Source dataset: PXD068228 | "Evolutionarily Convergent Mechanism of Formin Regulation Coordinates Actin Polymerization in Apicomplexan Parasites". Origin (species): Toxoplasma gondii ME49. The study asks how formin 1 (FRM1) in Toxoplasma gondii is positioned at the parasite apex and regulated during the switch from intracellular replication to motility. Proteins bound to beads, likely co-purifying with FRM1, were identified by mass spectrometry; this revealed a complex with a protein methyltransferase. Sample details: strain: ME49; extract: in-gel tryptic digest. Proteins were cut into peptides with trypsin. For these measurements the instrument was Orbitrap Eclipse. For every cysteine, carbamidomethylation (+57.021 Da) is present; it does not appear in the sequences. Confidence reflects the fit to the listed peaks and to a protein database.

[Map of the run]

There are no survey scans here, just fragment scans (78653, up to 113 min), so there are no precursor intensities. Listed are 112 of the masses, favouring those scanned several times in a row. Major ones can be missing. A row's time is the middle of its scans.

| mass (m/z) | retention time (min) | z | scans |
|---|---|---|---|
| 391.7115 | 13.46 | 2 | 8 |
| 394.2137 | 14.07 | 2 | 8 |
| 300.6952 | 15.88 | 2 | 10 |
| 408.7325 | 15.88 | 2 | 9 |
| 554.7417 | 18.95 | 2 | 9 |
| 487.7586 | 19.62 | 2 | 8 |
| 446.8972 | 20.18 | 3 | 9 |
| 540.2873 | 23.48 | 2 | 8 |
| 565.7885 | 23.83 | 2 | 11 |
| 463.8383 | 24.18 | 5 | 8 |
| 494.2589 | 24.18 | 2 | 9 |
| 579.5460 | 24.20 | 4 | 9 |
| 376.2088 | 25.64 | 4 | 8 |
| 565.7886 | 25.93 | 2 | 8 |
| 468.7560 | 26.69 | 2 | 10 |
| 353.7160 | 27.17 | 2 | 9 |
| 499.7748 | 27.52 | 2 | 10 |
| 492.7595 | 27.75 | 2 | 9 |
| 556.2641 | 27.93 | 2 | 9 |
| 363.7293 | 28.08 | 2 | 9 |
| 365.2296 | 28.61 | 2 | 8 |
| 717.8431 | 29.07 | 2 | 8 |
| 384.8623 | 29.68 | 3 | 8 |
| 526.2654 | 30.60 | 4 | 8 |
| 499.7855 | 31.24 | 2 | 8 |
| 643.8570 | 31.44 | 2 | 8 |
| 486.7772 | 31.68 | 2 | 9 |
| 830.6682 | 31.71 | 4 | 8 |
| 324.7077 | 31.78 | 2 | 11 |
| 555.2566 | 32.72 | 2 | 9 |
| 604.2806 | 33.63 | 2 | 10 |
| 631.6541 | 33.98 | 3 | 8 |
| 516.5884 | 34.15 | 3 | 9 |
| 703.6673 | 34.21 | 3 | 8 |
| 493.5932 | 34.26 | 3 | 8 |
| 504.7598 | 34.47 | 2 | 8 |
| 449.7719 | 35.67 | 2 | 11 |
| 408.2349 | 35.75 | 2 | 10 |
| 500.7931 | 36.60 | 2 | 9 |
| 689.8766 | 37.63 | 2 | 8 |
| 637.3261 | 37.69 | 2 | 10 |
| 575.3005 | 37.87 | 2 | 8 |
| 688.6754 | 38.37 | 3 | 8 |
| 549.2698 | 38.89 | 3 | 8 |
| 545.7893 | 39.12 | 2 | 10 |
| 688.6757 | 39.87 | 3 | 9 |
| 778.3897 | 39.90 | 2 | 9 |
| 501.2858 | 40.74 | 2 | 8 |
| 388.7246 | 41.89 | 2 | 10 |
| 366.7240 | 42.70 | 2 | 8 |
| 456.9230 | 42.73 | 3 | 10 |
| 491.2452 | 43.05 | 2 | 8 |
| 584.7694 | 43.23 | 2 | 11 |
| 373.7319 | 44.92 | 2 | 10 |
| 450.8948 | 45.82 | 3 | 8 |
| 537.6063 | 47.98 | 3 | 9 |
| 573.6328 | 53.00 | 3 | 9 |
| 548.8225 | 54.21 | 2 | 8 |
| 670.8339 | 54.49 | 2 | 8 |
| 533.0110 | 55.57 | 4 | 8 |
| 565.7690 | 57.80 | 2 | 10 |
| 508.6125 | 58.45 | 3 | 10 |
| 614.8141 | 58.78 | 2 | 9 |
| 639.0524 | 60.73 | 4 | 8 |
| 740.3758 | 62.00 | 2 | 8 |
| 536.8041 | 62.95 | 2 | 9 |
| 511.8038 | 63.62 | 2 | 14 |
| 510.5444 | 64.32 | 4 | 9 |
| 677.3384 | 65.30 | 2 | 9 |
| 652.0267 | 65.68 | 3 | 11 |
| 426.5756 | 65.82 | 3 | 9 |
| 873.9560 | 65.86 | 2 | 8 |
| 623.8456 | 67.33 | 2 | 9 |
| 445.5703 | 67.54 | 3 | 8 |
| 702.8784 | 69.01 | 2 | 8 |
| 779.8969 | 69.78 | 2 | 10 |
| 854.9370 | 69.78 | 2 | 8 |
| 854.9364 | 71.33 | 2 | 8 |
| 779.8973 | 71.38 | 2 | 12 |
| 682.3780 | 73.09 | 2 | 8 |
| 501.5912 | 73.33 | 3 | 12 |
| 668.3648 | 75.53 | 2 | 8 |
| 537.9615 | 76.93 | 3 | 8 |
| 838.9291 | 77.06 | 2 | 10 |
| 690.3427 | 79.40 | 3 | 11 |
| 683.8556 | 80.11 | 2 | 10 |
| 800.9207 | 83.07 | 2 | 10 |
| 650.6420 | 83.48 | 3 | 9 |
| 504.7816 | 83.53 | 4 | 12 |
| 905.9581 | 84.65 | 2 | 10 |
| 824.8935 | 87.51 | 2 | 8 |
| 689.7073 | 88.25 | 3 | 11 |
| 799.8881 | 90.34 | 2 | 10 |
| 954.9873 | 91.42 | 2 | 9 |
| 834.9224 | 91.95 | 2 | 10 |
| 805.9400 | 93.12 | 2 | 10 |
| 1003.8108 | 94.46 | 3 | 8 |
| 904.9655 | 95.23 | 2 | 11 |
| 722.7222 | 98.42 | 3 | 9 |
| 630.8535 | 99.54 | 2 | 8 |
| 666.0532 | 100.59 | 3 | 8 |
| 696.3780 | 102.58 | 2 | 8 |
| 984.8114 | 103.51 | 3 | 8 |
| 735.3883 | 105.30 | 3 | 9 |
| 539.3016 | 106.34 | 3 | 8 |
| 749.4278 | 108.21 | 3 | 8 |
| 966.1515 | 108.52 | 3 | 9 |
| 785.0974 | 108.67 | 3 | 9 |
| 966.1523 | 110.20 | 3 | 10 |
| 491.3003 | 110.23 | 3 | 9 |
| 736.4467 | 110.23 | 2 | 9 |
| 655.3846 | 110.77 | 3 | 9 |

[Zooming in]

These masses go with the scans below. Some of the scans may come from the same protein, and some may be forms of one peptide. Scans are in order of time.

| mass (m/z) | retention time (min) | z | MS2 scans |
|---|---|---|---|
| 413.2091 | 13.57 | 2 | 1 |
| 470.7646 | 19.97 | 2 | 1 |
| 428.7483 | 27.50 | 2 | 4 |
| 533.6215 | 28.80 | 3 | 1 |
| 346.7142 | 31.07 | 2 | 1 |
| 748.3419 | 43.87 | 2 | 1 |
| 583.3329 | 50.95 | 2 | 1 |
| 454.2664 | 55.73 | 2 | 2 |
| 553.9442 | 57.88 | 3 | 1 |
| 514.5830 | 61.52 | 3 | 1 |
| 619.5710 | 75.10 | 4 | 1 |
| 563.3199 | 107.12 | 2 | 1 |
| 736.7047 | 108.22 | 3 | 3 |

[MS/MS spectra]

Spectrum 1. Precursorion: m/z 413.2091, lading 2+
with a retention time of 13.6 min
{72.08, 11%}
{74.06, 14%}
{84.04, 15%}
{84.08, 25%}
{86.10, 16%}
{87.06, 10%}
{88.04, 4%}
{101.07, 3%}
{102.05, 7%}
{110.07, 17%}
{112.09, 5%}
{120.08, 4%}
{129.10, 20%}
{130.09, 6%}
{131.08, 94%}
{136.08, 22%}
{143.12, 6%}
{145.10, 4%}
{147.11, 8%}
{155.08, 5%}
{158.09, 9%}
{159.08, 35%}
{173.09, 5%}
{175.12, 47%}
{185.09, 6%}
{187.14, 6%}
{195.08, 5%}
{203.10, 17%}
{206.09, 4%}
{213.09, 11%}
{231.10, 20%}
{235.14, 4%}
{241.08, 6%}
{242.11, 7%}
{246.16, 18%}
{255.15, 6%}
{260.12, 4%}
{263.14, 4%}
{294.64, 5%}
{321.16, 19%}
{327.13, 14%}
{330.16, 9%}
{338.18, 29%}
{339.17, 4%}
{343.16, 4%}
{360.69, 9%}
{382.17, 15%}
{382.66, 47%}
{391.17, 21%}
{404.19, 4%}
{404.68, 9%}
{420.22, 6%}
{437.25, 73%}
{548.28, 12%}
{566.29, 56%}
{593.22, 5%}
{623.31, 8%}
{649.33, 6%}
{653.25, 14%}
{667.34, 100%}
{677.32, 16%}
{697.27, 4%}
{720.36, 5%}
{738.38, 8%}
Fragment assignments: {"175.12": "y1", "338.18": "y2", "437.25": "y3", "566.29": "y4", "667.34": "y5", "738.38": "y6", "159.08": "b2", "260.12": "b3", "158.09": "y1-NH3", "321.16": "y2-NH3", "420.22": "y3-NH3", "548.28": "y4-H2O", "649.33": "y5-H2O", "720.36": "y6-H2O", "360.69": "y6-H2O++", "242.11": "b3-H2O", "131.08": "a2", "145.10": "int(AT-CO)", "155.08": "int(AT-H2O)", "173.09": "int(AT)", "203.10": "int(TE-CO)", "213.09": "int(TE-H2O)", "231.10": "int(TE)", "235.14": "int(VY-CO)", "263.14": "int(VY)", "330.16": "int(TEV)", "72.08": "imm(V)", "74.06": "imm(T)", "84.04": "imm(E-H2O)", "102.05": "imm(E)", "112.09": "imm(R-NH3)", "136.08": "imm(Y)"}
Proposed peptides:
- SATEVYR	99%

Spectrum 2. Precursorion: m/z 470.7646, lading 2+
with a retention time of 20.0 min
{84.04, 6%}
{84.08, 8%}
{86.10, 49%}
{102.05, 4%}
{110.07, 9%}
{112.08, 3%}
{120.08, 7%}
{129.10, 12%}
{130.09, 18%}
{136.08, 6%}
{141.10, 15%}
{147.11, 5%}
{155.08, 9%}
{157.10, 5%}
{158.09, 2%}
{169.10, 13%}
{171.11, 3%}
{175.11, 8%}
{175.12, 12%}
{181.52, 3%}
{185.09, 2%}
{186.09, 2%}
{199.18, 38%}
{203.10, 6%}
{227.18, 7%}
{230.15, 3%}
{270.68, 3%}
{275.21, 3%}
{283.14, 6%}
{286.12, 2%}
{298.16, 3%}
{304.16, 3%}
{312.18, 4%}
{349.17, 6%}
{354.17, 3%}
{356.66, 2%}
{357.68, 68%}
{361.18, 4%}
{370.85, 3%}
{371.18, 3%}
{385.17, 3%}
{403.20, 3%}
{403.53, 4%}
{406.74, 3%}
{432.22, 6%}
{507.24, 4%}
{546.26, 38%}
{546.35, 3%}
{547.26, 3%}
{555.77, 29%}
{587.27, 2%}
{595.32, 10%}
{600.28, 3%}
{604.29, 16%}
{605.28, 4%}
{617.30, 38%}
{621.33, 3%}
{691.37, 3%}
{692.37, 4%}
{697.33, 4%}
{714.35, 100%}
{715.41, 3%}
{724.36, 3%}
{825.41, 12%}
Fragment assignments: {"175.12": "y1", "304.16": "y2", "361.18": "y3", "432.22": "y4", "546.26": "y5", "617.30": "y6", "714.35": "y7", "357.68": "y7++", "227.18": "b2", "158.09": "y1-NH3", "600.28": "y6-NH3", "697.33": "y7-NH3", "349.17": "y7-NH3++", "199.18": "a2", "141.10": "int(PA-CO)", "169.10": "int(PA)", "186.09": "int(AN)", "283.14": "int(PAN)", "84.04": "imm(E-H2O)", "86.10": "imm(L/I)", "102.05": "imm(E)"}
Proposed peptides:
- LLPANAGER	99%

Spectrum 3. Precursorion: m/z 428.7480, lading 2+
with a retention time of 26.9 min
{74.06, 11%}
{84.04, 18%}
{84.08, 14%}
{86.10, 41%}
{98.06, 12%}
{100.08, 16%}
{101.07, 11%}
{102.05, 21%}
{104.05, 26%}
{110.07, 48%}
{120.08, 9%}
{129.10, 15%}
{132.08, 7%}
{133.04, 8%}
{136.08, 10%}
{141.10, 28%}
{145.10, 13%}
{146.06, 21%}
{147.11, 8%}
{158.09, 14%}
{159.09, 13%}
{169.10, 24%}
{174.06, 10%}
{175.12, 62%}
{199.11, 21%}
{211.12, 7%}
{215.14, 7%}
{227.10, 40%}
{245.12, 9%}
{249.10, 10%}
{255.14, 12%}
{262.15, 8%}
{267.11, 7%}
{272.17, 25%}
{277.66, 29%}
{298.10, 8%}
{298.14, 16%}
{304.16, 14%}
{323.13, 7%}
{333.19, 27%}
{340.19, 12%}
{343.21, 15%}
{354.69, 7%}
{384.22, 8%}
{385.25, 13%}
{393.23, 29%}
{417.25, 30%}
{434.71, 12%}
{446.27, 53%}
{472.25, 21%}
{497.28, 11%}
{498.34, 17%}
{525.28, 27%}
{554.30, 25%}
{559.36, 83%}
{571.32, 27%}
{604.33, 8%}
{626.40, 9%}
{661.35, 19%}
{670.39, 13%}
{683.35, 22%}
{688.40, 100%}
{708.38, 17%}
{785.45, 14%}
Fragment assignments: {"175.12": "y1", "262.15": "y2", "333.19": "y3", "446.27": "y4", "559.36": "y5", "688.40": "y6", "785.45": "y7", "393.23": "y7++", "169.10": "b2", "298.14": "b3", "158.09": "y1-NH3", "245.12": "y2-NH3", "670.39": "y6-H2O", "384.22": "y7-H2O++", "141.10": "a2", "199.11": "int(PE-CO)", "227.10": "int(PE)", "340.19": "int(PEI)", "84.04": "imm(E-H2O)", "86.10": "imm(L/I)", "102.05": "imm(E)"}
Proposed peptides:
- APEILASR	99%

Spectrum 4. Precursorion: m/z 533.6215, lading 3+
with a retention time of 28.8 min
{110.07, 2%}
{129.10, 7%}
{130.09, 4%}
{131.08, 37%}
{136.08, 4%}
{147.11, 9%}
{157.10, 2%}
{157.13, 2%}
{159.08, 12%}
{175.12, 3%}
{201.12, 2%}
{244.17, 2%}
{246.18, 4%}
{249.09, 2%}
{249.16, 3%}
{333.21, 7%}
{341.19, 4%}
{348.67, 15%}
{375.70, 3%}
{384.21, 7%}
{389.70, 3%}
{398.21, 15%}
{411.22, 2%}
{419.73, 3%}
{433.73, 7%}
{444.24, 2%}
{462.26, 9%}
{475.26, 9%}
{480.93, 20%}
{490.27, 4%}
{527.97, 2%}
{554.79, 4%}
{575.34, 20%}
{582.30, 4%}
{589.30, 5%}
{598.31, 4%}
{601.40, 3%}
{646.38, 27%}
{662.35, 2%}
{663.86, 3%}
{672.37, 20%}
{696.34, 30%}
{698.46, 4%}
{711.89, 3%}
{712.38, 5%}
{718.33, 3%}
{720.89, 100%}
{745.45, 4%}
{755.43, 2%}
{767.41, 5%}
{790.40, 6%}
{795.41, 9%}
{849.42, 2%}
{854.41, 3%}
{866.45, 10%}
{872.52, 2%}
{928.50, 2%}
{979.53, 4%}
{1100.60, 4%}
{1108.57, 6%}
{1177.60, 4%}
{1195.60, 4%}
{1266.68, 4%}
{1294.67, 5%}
Fragment assignments: {"147.11": "y1", "246.18": "y2", "333.21": "y3", "462.26": "y4", "575.34": "y5", "646.38": "y6", "745.45": "y7", "1100.60": "y11", "672.37": "y13++", "720.89": "y14++", "480.93": "y14+++", "159.08": "b2", "854.41": "b9", "129.10": "y1-H2O", "130.09": "y1-NH3", "444.24": "y4-H2O", "663.86": "y13-NH3++", "711.89": "y14-H2O++", "712.38": "y14-NH3++", "131.08": "a2", "341.19": "int(PSR)", "582.30": "int(PSRPSG)"}
Proposed peptides:
- SAPSRPSGNVALESVK	99%

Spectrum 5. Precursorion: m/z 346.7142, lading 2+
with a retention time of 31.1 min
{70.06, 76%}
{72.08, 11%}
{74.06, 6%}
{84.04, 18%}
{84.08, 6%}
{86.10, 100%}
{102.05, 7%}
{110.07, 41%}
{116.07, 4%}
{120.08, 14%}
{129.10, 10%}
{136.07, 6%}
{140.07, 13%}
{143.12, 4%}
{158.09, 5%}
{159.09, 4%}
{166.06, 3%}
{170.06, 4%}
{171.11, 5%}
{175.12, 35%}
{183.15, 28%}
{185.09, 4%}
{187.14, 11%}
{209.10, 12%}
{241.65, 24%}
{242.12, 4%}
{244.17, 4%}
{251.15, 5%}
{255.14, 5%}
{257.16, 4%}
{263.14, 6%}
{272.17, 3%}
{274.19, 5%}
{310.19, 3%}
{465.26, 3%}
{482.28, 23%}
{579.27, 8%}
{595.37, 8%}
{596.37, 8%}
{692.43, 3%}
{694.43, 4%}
Fragment assignments: none made
Proposed peptides: unassigned

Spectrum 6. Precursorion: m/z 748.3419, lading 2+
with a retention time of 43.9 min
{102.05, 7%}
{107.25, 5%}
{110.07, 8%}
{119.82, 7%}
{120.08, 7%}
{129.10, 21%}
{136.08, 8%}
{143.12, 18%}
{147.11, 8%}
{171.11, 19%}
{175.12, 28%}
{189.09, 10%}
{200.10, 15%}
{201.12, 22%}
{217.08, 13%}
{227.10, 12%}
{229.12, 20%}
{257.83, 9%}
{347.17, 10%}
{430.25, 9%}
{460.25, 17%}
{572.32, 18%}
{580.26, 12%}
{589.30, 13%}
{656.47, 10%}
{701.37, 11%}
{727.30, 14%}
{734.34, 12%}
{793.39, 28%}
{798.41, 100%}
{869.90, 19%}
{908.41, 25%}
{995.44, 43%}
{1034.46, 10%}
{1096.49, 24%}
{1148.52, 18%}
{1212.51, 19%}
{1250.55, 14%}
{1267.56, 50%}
Fragment assignments: {"175.12": "y1", "347.17": "y3", "460.25": "y4", "589.30": "y5", "793.39": "y7", "908.41": "y8", "995.44": "y9", "1096.49": "y10", "1267.56": "y12", "229.12": "b2", "1250.55": "y12-NH3", "201.12": "a2", "143.12": "int(LG-CO)", "171.11": "int(LG)", "189.09": "int(TS)", "102.05": "imm(E)", "120.08": "imm(F)"}
Proposed peptides:
- VEGNTSDGFELGDR	90%

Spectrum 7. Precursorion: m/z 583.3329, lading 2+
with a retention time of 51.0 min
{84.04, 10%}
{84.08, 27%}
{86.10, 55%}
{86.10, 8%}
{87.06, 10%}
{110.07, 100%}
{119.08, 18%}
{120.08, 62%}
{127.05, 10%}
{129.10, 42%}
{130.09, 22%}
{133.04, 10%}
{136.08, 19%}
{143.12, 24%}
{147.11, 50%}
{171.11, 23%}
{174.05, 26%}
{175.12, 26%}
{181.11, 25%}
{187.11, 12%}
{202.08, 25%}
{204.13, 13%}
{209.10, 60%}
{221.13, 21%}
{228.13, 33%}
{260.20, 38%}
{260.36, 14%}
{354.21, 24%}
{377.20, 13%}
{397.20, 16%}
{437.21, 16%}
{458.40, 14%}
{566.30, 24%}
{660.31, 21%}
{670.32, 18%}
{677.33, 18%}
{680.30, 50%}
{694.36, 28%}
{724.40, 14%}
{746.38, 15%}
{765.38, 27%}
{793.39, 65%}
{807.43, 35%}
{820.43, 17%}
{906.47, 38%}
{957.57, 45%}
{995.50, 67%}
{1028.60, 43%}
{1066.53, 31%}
Fragment assignments: {"147.11": "y1", "260.20": "y2", "957.57": "y8", "1028.60": "y9", "209.10": "b2", "437.21": "b4", "680.30": "b6", "793.39": "b7", "397.20": "b7++", "906.47": "b8", "129.10": "y1-H2O", "130.09": "y1-NH3", "181.11": "a2", "228.13": "int(NL)", "84.04": "imm(E-H2O)", "84.08": "imm(K-NH3)", "86.10": "imm(L/I)", "87.06": "imm(N)", "110.07": "imm(H)"}
Proposed peptides:
- HALDENLLLK	99%

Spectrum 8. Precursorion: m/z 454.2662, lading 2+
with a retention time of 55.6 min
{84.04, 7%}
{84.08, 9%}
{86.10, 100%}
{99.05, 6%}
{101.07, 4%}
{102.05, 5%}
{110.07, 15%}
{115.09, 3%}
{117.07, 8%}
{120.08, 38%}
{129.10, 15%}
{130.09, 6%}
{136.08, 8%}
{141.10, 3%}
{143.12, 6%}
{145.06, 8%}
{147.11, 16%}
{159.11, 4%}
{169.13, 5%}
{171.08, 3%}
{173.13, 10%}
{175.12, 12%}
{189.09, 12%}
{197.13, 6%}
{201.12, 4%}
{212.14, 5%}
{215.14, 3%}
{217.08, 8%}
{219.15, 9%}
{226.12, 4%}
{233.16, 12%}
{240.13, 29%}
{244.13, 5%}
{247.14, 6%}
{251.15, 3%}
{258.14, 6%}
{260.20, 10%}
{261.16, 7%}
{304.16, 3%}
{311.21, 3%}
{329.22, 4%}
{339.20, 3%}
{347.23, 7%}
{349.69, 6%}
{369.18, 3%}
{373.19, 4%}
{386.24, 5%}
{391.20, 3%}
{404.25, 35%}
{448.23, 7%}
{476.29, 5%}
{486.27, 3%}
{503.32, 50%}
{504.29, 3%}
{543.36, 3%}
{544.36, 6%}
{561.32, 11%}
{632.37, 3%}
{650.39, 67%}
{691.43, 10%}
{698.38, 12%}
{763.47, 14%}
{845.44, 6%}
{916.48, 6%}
Fragment assignments: {"147.11": "y1", "260.20": "y2", "347.23": "y3", "404.25": "y4", "503.32": "y5", "650.39": "y6", "763.47": "y7", "145.06": "b2", "258.14": "b3", "504.29": "b5", "129.10": "y1-H2O", "130.09": "y1-NH3", "329.22": "y3-H2O", "386.24": "y4-H2O", "632.37": "y6-H2O", "240.13": "b3-H2O", "486.27": "b5-H2O", "117.07": "a2", "476.29": "a5", "173.13": "int(SL-CO)", "201.12": "int(SL)", "219.15": "int(FV-CO)", "226.12": "int(VGS-H2O)", "233.16": "int(LF-CO)", "244.13": "int(VGS)", "247.14": "int(FV)", "261.16": "int(LF)", "304.16": "int(FVG)", "391.20": "int(FVGS)", "84.08": "imm(K-NH3)", "86.10": "imm(L/I)", "120.08": "imm(F)"}
Proposed peptides:
- GSLFVGSLK	99%

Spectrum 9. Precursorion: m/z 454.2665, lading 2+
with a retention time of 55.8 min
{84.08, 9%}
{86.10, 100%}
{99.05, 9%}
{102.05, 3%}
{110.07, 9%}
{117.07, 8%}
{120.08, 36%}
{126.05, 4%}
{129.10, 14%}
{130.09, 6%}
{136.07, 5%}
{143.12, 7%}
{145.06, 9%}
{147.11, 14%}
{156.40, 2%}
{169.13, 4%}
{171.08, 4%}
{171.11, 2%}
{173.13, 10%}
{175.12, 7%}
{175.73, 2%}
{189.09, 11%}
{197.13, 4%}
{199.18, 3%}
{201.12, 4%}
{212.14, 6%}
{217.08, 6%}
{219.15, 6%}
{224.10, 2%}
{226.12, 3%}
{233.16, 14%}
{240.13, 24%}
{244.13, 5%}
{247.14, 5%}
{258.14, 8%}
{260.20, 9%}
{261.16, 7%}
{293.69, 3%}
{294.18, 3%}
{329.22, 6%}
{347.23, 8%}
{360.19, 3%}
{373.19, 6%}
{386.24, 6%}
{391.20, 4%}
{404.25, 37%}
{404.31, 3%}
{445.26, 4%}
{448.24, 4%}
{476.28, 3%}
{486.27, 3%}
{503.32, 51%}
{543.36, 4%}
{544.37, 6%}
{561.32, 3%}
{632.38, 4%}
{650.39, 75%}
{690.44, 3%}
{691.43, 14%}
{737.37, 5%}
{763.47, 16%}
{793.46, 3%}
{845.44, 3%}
Same precursor as scan 8 and at about the same time. The peaks in common include scan 8's b3, y1, y2, y3, y4, y5, y6 and y7.
Fragment assignments: {"147.11": "y1", "260.20": "y2", "347.23": "y3", "404.25": "y4", "503.32": "y5", "650.39": "y6", "763.47": "y7", "145.06": "b2", "258.14": "b3", "129.10": "y1-H2O", "130.09": "y1-NH3", "329.22": "y3-H2O", "386.24": "y4-H2O", "632.38": "y6-H2O", "240.13": "b3-H2O", "486.27": "b5-H2O", "117.07": "a2", "445.26": "precursor-H2O++", "173.13": "int(SL-CO)", "201.12": "int(SL)", "219.15": "int(FV-CO)", "226.12": "int(VGS-H2O)", "233.16": "int(LF-CO)", "244.13": "int(VGS)", "247.14": "int(FV)", "261.16": "int(LF)", "391.20": "int(FVGS)", "84.08": "imm(K-NH3)", "86.10": "imm(L/I)", "120.08": "imm(F)"}
Proposed peptides:
- GSLFVGSLK	99%

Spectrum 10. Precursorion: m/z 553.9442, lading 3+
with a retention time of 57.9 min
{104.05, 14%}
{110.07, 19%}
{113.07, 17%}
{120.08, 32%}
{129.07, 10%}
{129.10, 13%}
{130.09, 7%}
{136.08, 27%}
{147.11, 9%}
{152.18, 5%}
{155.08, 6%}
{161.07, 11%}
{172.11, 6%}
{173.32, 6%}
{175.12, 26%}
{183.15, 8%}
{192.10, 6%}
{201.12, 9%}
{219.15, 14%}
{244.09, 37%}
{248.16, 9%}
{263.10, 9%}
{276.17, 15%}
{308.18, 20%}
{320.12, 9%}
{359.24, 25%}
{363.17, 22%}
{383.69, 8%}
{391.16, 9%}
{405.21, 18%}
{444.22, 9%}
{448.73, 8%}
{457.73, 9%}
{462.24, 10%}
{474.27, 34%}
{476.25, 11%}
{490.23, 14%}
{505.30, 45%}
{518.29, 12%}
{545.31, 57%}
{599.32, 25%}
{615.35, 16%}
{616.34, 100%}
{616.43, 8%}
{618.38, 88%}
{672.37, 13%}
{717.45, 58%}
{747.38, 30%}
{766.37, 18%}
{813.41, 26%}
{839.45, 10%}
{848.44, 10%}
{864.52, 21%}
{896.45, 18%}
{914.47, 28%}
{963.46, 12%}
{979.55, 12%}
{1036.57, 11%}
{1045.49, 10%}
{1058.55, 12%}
Fragment assignments: {"175.12": "y1", "276.17": "y2", "405.21": "y3", "518.29": "y4", "615.35": "y5", "308.18": "y5++", "672.37": "y6", "1058.55": "y10", "161.07": "a2", "104.05": "imm(M)", "110.07": "imm(H)", "136.08": "imm(Y)"}
Proposed peptides:
- GMYIHGLSEGPIETR	99%
Further peaks fit a co-eluting peptide: AGDFVLGTVTK [z=2] - b2 129.07, y1 147.11, b3 244.09, y2 248.16, b4 391.16, b5 490.23, y5 505.30, y6 618.38, y7 717.45, y8 864.52, y9 979.55, y10 1036.57

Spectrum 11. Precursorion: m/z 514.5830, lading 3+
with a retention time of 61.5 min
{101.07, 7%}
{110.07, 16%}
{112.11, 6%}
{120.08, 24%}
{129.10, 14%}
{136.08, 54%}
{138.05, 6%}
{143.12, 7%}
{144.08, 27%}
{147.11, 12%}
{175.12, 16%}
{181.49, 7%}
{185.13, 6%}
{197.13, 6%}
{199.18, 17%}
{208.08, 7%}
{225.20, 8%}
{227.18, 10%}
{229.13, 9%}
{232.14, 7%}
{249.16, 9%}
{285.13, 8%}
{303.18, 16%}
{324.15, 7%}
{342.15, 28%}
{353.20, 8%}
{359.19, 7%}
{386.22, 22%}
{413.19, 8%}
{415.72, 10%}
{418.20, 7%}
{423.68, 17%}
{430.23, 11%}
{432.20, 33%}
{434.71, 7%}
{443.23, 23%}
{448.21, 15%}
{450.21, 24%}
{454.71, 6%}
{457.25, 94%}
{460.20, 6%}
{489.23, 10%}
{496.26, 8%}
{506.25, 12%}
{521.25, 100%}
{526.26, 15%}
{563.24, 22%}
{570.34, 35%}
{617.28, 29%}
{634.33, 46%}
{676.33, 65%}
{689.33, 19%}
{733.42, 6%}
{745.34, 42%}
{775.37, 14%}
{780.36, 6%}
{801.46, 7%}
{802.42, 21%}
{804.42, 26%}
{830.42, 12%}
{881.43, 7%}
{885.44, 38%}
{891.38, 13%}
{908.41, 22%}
Fragment assignments: {"175.12": "y1", "232.14": "y2", "303.18": "y3", "450.21": "y4", "521.25": "y5", "634.33": "y6", "342.15": "b3", "489.23": "b4", "617.28": "b5", "745.34": "b6", "908.41": "b7", "454.71": "b7++", "386.22": "y4-CH4SO", "457.25": "y5-CH4SO", "570.34": "y6-CH4SO", "324.15": "b3-H2O", "891.38": "b7-NH3", "413.19": "int(HFQ)", "101.07": "imm(Q)", "110.07": "imm(H)", "120.08": "imm(F)", "136.08": "imm(Y)"}
Proposed peptides:
- GFHFQQYIAM[+15.9949]AGR	99%

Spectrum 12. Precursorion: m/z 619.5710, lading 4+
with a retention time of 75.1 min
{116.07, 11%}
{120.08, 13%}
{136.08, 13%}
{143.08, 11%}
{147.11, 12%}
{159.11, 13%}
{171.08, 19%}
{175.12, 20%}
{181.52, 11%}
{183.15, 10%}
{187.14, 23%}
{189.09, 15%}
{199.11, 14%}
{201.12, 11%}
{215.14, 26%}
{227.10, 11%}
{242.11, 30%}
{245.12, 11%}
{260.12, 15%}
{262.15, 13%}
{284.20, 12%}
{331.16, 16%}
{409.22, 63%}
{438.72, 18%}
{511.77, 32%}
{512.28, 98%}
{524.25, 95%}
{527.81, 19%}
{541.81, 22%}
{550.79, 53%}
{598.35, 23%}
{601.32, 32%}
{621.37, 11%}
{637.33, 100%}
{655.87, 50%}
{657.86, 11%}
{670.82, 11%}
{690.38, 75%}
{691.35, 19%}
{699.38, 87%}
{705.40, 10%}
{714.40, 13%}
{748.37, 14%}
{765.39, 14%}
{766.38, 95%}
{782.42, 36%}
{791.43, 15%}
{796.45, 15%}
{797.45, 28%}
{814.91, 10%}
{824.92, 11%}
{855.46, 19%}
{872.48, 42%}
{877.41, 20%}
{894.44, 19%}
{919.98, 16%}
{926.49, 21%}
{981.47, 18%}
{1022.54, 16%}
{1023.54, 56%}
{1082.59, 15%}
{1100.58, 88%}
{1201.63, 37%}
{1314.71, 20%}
Fragment assignments: {"175.12": "y1", "262.15": "y2", "409.22": "y3", "524.25": "y4", "637.33": "y5", "766.38": "y6", "894.44": "y7", "981.47": "y8", "284.20": "b3", "621.37": "b6", "872.48": "b8", "541.81": "b10++", "598.35": "b11++", "655.87": "b12++", "699.38": "b13++", "791.43": "b15++", "855.46": "b16++", "919.98": "b17++", "245.12": "y2-NH3", "748.37": "y6-H2O", "877.41": "y7-NH3", "438.72": "y7-H2O++", "690.38": "b13-H2O++", "782.42": "b15-H2O++", "201.12": "int(IS)", "120.08": "imm(F)"}
Proposed peptides:
- LGISHINHPLLDSPSQELDFSR	99%

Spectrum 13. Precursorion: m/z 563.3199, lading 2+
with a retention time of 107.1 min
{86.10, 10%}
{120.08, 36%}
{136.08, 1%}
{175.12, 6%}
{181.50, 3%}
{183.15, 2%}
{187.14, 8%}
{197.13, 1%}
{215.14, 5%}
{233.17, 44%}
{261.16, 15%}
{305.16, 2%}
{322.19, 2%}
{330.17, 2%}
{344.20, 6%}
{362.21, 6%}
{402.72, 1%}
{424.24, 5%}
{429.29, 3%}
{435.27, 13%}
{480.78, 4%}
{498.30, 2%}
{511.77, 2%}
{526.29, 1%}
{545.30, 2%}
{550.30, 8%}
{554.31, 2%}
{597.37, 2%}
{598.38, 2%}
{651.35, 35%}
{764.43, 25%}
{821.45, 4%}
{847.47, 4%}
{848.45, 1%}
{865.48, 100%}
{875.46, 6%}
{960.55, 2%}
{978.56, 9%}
Fragment assignments: {"175.12": "y1", "322.19": "y2", "435.27": "y3", "550.30": "y4", "651.35": "y5", "764.43": "y6", "865.48": "y7", "978.56": "y8", "261.16": "b2", "362.21": "b3", "305.16": "y2-NH3", "847.47": "y7-H2O", "848.45": "y7-NH3", "424.24": "y7-H2O++", "960.55": "y8-H2O", "480.78": "y8-H2O++", "344.20": "b3-H2O", "233.17": "a2", "554.31": "precursor-H2O++", "187.14": "int(LT-CO)", "197.13": "int(LT-H2O)", "215.14": "int(LT)", "330.17": "int(LTD)", "86.10": "imm(L/I)", "120.08": "imm(F)"}
Proposed peptides:
- FLTLTDLFR	99%

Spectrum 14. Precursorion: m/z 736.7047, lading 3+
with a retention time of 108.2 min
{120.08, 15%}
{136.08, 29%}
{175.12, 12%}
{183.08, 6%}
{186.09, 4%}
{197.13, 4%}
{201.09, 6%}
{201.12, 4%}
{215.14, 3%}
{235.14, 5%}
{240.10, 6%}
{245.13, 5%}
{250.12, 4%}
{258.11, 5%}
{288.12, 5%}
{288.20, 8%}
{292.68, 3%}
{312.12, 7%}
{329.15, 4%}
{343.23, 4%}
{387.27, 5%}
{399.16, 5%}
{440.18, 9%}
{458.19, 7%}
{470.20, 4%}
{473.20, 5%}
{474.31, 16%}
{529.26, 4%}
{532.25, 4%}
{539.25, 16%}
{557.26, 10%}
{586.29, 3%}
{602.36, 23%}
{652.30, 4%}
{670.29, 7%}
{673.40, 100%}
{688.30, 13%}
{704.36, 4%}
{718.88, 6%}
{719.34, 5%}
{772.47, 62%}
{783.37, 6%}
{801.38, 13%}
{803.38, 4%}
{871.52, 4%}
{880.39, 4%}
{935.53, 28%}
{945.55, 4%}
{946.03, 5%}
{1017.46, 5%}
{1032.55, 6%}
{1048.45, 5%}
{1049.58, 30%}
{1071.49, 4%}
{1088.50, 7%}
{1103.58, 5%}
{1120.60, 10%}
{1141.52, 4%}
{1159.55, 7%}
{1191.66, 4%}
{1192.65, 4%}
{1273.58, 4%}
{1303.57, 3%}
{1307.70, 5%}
Fragment assignments: {"175.12": "y1", "288.20": "y2", "387.27": "y3", "474.31": "y4", "602.36": "y5", "673.40": "y6", "772.47": "y7", "935.53": "y8", "1049.58": "y9", "1120.60": "y10", "1191.66": "y11", "201.09": "b2", "458.19": "b4", "557.26": "b5", "688.30": "b6", "801.38": "b7", "1017.46": "b9", "1088.50": "b10", "1273.58": "b12", "292.68": "y5-H2O++", "1032.55": "y9-NH3", "1103.58": "y10-NH3", "183.08": "b2-H2O", "312.12": "b3-H2O", "440.18": "b4-H2O", "539.25": "b5-H2O", "670.29": "b6-H2O", "783.37": "b7-H2O", "1141.52": "b11-H2O", "529.26": "a5", "186.09": "int(AN)", "197.13": "int(LT-H2O)", "215.14": "int(LT)", "240.10": "int(EQ-H2O)", "245.13": "int(ML)", "258.11": "int(EQ)", "288.12": "int(TDA)", "329.15": "int(AEQ)", "136.08": "imm(Y)"}
Proposed peptides:
- EAEQVMLTDAANYVAQSVIR	99%

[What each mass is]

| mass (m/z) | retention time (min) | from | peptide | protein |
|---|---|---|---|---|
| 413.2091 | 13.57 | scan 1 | SATEVYR | Uncharacterized protein (S8ESP4) |
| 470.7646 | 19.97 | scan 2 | LLPANAGER | Family UPF0172 protein (S8EVM5) |
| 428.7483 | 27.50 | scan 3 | APEILASR | Uncharacterized protein (A0A125YR93) |
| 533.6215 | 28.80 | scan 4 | SAPSRPSGNVALESVK | Transmembrane protein (A0A125YZP0) |
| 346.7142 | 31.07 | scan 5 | unassigned | - |
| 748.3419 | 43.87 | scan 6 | VEGNTSDGFELGDR | Uncharacterized protein (A0A125YR93) |
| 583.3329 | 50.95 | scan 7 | HALDENLLLK | Dual specificity phosphatase, catalytic domain-containing protein (A0A125YN05) |
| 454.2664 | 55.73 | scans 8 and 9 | GSLFVGSLK | Dual specificity phosphatase, catalytic domain-containing protein (A0A125YN05) |
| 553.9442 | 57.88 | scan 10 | GMYIHGLSEGPIETR | Uncharacterized protein (A0A125YR93) |
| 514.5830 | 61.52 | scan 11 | GFHFQQYIAM[+15.9949]AGR | Uncharacterized protein (S8ESP4) |
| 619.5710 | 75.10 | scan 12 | LGISHINHPLLDSPSQELDFSR | Dual specificity phosphatase, catalytic domain-containing protein (A0A125YN05) |
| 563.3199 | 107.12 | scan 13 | FLTLTDLFR | Uncharacterized protein (A0A125YR93) |
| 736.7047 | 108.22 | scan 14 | EAEQVMLTDAANYVAQSVIR | Family UPF0172 protein (S8EVM5) |

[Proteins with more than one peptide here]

- Scans 1 and 11: 2 peptides of Uncharacterized protein (TGME49_215610, S8ESP4). These scans cover residues 2-14 and 32-38 of its 111 residues.
- Scans 2 and 14: 2 peptides of Family UPF0172 protein (TGME49_249310, S8EVM5). These scans cover residues 82-90 and 258-277 of its 337 residues.
- Scans 3, 6, 10 and 13: 4 peptides of Uncharacterized protein (TGME49_285250, A0A125YR93). These scans cover residues 613-621, 760-774, 790-797 and 978-991 of its 1151 residues.
- Scans 7, 8, 9 and 12: 3 peptides of Dual specificity phosphatase, catalytic domain-containing protein (TGME49_221590, A0A125YN05). These scans cover residues 143-161 and 188-209 of its 356 residues.